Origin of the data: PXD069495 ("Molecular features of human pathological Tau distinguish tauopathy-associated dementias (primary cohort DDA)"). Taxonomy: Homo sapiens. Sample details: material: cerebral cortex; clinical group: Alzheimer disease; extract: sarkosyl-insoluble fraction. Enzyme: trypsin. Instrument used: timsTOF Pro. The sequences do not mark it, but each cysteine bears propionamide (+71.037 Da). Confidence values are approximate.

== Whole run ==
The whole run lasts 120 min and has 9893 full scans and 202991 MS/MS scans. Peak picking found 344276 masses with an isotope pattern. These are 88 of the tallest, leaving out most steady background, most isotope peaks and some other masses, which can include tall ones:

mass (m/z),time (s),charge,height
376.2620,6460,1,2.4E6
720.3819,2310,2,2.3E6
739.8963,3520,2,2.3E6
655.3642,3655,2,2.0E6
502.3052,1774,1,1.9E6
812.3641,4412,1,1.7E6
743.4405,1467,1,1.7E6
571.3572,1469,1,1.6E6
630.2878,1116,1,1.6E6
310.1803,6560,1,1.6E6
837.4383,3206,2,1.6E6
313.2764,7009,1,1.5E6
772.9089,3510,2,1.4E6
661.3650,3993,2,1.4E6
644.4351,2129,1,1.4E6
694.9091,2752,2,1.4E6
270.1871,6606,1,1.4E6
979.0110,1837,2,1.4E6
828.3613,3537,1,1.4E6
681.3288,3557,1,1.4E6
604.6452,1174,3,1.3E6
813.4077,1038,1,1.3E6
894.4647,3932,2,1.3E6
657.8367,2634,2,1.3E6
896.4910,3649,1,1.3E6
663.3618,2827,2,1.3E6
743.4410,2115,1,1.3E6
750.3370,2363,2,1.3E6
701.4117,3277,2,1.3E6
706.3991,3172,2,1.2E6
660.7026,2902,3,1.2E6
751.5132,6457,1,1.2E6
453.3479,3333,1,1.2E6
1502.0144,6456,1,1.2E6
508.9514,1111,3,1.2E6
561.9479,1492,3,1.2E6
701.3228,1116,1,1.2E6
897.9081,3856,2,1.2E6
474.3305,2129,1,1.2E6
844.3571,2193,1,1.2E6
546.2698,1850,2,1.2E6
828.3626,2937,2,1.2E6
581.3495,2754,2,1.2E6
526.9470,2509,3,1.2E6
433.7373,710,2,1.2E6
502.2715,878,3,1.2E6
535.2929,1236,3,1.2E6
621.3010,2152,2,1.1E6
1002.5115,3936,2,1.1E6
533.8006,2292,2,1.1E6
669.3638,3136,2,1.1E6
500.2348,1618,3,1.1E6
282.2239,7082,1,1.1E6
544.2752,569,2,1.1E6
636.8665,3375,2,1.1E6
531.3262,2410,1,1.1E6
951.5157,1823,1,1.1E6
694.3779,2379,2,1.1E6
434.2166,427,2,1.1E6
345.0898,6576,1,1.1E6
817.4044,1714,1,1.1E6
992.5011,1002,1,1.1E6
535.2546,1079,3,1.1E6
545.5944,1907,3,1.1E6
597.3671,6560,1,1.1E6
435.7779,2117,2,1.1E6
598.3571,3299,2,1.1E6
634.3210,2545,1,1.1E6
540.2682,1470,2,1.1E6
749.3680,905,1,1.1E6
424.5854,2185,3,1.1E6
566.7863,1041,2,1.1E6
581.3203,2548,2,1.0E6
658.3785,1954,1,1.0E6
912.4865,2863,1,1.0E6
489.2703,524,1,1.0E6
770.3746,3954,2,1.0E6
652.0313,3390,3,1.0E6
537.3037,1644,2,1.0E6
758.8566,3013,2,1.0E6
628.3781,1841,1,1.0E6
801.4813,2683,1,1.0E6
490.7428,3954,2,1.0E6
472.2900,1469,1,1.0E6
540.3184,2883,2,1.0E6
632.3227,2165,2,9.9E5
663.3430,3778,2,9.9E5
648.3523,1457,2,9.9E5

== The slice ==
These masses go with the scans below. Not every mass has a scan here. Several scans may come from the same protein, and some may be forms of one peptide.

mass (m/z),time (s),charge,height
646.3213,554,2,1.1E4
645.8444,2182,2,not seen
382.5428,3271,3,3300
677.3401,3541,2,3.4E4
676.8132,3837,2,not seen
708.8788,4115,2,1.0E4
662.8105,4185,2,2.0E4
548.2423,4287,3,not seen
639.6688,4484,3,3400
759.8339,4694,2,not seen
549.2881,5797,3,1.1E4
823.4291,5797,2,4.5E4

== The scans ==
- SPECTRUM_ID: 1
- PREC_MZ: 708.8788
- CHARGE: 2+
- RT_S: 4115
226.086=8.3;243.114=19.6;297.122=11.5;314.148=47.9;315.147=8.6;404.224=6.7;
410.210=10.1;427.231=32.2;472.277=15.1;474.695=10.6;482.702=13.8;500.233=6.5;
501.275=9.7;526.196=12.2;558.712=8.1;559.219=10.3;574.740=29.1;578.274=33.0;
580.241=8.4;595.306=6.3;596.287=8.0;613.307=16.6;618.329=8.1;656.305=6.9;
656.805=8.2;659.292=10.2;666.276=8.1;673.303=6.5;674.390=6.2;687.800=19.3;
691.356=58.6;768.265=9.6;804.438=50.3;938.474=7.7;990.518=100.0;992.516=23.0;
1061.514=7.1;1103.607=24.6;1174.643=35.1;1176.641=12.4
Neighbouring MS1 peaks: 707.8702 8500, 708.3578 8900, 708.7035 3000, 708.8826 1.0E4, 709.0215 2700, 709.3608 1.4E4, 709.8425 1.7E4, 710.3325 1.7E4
Top hit: NQAIWLLCTGAR
Conf.: 99%
From: Small ribosomal subunit protein uS7 (RPS5, P46782)
Assignments: 990.518 y8, 691.356 y6, 804.438 y7, 314.148 b3, 1174.643 y10, 578.274 y5, 427.231 b4, 1103.607 y9, 613.307 b5, 297.122 b3-NH3, 410.210 b4-NH3, 226.086 b2-NH3, 596.287 b5-NH3, 404.224 y4, 595.306 b5-H2O

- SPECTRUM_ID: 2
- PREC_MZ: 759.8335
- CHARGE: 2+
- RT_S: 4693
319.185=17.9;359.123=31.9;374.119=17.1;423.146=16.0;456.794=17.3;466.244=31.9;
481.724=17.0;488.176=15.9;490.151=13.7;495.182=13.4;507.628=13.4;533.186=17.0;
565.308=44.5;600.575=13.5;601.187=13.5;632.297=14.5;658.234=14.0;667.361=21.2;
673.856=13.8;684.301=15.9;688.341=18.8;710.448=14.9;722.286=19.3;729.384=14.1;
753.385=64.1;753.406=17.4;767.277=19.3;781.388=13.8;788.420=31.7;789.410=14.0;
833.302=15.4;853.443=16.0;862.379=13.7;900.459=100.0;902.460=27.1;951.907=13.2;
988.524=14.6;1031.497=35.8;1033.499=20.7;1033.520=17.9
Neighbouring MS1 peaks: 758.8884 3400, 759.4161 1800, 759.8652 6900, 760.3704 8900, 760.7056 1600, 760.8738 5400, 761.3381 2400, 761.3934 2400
Top hit: N(+0.98)ENEMFSTVFSGR
Conf.: 60%
Other possibilities: NEN(+0.98)EMFSTVFSGR (prob. 35%)
The peaks do not settle the modification site.
From: V-type proton ATPase 116 kDa subunit a 1 (ATP6V0A1, Q93050)
Assignments (top candidate): 900.459 y8, 753.385 y7, 565.308 y5, 1031.497 y9, 359.123 b3, 466.244 y4, 601.187 b5-H2O

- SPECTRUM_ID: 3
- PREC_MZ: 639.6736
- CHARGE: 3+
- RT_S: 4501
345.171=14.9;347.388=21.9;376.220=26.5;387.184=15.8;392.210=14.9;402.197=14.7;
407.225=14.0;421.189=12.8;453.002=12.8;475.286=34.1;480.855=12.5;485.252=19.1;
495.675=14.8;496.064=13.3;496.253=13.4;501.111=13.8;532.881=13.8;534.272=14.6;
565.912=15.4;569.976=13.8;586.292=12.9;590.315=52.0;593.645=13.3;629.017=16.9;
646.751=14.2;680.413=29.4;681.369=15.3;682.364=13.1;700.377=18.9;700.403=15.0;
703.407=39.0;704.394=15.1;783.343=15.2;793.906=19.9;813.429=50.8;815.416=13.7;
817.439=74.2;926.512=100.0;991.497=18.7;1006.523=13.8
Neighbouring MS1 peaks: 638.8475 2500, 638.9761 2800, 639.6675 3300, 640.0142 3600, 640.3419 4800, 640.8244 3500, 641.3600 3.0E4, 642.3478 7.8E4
Top hit: AIYHTLNLCNIDVTQK
Conf.: 99%
From: V-type proton ATPase 116 kDa subunit a 1 (ATP6V0A1, Q93050)
Assignments: 926.512 b8, 817.439 y7, 590.315 y5, 813.429 b7, 703.407 y6, 475.286 y4, 376.220 y3, 485.252 b4, 991.497 y8, 681.369 b6-H2O, 496.253 y8++, 586.292 b5

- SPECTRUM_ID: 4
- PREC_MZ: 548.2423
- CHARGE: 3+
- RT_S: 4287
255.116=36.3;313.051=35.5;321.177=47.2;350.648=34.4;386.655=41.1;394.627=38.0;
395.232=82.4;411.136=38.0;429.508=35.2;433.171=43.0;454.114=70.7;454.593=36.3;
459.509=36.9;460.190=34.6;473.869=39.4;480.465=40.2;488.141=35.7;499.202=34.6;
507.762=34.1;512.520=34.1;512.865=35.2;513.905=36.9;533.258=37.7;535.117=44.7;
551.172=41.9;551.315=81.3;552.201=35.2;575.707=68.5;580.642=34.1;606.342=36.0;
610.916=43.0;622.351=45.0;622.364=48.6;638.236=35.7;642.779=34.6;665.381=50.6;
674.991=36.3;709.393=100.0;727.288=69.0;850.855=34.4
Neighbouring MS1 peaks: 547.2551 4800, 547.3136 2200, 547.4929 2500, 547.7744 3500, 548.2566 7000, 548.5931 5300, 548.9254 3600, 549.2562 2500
Top hit: none found

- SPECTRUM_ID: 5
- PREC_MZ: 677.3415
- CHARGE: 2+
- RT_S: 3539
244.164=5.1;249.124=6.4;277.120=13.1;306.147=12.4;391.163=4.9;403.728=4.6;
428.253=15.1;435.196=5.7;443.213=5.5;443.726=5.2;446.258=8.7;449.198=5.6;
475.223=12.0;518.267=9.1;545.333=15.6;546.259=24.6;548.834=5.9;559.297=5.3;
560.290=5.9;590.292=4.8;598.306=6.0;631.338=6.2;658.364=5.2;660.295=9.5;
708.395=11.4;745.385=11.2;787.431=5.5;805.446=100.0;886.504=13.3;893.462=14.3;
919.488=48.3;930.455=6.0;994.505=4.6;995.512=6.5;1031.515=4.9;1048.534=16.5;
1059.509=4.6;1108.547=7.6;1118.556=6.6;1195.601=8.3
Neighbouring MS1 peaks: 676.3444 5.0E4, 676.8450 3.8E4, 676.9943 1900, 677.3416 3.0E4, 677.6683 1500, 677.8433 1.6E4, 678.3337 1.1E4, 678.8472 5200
Top hit: SAFENPYVDAIK
Conf.: 99%
From: Guanine nucleotide-binding protein G(q) subunit alpha (GNAQ, P50148)
Assignments: 805.446 y7, 919.488 y8, 546.259 int. PYVDA, 1048.534 y9, 545.333 y5, 428.253 y4-H2O, 277.120 int. FE, 306.147 b3, 475.223 int. PYVD, 708.395 y6, 446.258 y4, 1195.601 y10, 249.124 int. FE-CO, 598.306 y10++, 787.431 y7-H2O, 1031.515 y9-NH3, 391.163 int. FEN

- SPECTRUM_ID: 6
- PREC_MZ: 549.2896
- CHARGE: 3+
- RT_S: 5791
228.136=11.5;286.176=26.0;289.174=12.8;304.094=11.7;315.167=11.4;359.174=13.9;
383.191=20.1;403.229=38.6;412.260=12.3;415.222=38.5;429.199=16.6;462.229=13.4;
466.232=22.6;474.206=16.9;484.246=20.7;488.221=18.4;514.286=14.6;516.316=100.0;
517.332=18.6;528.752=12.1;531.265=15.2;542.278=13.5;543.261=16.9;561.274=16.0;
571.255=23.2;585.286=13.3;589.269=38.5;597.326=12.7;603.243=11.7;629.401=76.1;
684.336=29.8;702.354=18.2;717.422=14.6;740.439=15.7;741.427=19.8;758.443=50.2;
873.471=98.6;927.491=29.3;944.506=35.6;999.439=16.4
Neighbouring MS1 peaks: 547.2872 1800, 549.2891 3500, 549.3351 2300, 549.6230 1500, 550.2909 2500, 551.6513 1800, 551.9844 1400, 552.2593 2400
Top hit: TIAECLADELINAAK
Conf.: 99%
From: Small ribosomal subunit protein uS7 (RPS5, P46782)
Assignments: 516.316 y5, 873.471 y8, 629.401 y6, 758.443 y7, 403.229 y4, 415.222 b4, 589.269 b5, 944.506 y9, 684.336 b6-H2O, 927.491 y9-NH3, 286.176 b3, 571.255 b5-H2O, 741.427 y7-NH3, 488.221 int. IAEC, 702.354 b6, 474.206 int. CLAD, 429.199 int. LADE, 999.439 b9-H2O, 561.274 a5, 740.439 y7-H2O, 359.174 int. CLA, 412.260 int. LINA, 228.136 int. IN

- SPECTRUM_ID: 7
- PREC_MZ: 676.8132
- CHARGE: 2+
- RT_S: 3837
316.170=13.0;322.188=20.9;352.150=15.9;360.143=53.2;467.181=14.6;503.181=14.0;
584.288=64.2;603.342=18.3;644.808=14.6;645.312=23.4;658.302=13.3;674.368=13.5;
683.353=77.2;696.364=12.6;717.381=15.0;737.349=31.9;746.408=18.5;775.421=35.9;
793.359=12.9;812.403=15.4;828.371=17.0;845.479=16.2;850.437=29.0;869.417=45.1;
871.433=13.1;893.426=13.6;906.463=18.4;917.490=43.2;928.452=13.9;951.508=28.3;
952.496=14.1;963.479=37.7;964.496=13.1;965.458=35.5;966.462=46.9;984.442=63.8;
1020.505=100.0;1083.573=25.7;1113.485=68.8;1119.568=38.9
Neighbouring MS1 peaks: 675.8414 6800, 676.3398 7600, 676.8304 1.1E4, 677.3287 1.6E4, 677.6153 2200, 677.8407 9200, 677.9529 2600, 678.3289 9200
Top hit: (+27.99)-DMIDLEANFEK
Conf.: 30%
From: V-type proton ATPase 116 kDa subunit a 1 (ATP6V0A1, Q93050), if the peptide is right
Assignments: 965.458 y8, 737.349 y6, 850.437 y7, 503.181 b4

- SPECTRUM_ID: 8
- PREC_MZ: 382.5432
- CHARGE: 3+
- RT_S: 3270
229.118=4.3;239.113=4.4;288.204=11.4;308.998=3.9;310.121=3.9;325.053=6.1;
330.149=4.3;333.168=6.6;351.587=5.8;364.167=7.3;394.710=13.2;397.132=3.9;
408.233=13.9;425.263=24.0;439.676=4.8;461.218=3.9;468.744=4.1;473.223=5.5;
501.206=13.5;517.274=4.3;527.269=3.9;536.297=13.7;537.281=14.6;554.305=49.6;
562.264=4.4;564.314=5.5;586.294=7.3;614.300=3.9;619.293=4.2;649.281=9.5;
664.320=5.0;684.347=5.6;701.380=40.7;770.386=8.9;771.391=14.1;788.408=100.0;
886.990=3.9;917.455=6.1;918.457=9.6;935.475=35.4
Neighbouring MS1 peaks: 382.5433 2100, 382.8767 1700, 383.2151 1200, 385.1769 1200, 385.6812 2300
Top hit: LPFSFEHIR
Conf.: 99%
From: V-type proton ATPase 116 kDa subunit a 1 (ATP6V0A1, Q93050)
Assignments: 788.408 y6, 554.305 y4, 701.380 y5, 935.475 y7, 425.263 y3, 537.281 y4-NH3, 408.233 y3-NH3, 536.297 y4-H2O, 394.710 y6++, 288.204 y2, 918.457 y7-NH3, 684.347 y5-NH3

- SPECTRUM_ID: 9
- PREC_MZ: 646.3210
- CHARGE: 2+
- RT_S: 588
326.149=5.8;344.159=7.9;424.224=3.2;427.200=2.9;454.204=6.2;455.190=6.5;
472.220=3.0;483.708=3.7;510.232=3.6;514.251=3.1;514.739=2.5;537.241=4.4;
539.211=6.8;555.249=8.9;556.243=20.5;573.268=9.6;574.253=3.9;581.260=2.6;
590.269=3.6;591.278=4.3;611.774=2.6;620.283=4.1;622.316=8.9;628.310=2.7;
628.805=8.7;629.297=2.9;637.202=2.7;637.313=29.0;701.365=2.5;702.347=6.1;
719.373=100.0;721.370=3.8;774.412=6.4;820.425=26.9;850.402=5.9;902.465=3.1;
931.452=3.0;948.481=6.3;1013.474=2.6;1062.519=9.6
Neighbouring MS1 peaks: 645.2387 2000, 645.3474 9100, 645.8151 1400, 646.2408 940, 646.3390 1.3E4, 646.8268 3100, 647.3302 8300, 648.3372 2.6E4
Top hit: QTNQTPPTYNK
Conf.: 99%
From: V-type proton ATPase 116 kDa subunit a 1 (ATP6V0A1, Q93050)
Assignments: 719.373 y6, 637.313 prec-H2O++, 820.425 y7, 556.243 b5-NH3, 573.268 b5, 1062.519 y9, 622.316 y5, 555.249 b5-H2O, 344.159 b3, 455.190 b4-NH3, 948.481 y8, 454.204 b4-H2O, 702.347 y6-NH3, 850.402 b8-H2O, 326.149 b3-H2O, 424.224 y3, 472.220 b4, 931.452 y8-NH3, 1013.474 b9-H2O, 701.365 y6-H2O

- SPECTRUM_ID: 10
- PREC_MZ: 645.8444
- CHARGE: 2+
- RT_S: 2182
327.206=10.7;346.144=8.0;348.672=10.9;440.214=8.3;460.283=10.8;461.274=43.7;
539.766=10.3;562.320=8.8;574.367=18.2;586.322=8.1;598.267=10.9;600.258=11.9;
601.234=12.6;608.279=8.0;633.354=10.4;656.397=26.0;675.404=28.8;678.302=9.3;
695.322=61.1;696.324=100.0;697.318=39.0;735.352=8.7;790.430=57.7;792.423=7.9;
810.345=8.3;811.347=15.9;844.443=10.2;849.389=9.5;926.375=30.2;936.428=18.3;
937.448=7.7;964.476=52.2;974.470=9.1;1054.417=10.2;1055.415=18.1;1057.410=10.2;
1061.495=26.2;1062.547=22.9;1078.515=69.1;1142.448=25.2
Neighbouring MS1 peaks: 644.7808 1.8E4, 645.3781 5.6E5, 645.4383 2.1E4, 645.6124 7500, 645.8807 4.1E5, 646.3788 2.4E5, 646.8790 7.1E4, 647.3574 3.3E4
Top hit: VLNCDTISQVK
Conf.: 99%
From: Plexin-B2 (PLXNB2, O15031)
Assignments: 1078.515 y9, 790.430 y7, 964.476 y8, 461.274 y4, 675.404 y6, 1061.495 y9-NH3, 574.367 y5, 598.267 b5-H2O, 327.206 b3, 539.766 y9++

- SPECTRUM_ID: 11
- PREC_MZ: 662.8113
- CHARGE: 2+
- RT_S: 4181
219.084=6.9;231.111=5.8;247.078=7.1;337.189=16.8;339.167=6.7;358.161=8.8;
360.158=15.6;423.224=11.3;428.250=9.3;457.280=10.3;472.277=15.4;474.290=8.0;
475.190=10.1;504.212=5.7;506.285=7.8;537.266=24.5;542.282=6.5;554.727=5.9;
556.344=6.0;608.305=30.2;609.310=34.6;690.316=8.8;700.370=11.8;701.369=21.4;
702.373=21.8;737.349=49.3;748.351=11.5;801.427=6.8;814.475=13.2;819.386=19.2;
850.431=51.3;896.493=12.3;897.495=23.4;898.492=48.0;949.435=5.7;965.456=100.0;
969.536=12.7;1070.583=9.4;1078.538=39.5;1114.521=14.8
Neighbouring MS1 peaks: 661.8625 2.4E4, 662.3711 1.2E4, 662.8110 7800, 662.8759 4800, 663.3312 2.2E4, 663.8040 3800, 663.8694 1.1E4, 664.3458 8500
Top hit: DMIDLEANFEK
Conf.: 99%
From: V-type proton ATPase 116 kDa subunit a 1 (ATP6V0A1, Q93050)
Assignments: 965.456 y8, 850.431 y7, 737.349 y6, 1078.538 y9, 608.305 y5, 537.266 y4, 360.158 b3, 423.224 y3, 475.190 b4, 358.161 int. DLE, 247.078 b2

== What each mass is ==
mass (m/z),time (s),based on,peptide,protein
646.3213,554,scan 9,QTNQTPPTYNK,ATP6V0A1
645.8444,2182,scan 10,VLNCDTISQVK,PLXNB2
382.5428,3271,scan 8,LPFSFEHIR,ATP6V0A1
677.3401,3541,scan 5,SAFENPYVDAIK,GNAQ
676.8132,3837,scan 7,(+27.99)-DMIDLEANFEK (only a guess),"ATP6V0A1, if the peptide is right"
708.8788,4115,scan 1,NQAIWLLCTGAR,RPS5
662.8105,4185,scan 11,DMIDLEANFEK,ATP6V0A1
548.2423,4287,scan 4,unknown,-
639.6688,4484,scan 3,AIYHTLNLCNIDVTQK,ATP6V0A1
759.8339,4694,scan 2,N(+0.98)ENEMFSTVFSGR (site uncertain),ATP6V0A1
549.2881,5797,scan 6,TIAECLADELINAAK,RPS5
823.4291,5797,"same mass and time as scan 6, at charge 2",TIAECLADELINAAK,RPS5

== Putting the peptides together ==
- Scans 1 and 6: 2 peptides of Small ribosomal subunit protein uS7 (RPS5, P46782). These scans cover residues 148-159 and 168-182 of its 204 residues.
- Scans 2, 3, 8, 9 and 11: 5 peptides of V-type proton ATPase 116 kDa subunit a 1 (ATP6V0A1, Q93050). These scans cover residues 93-103, 302-317, 356-366, 435-447 and 823-831 of its 837 residues. Scan 7 may belong here too.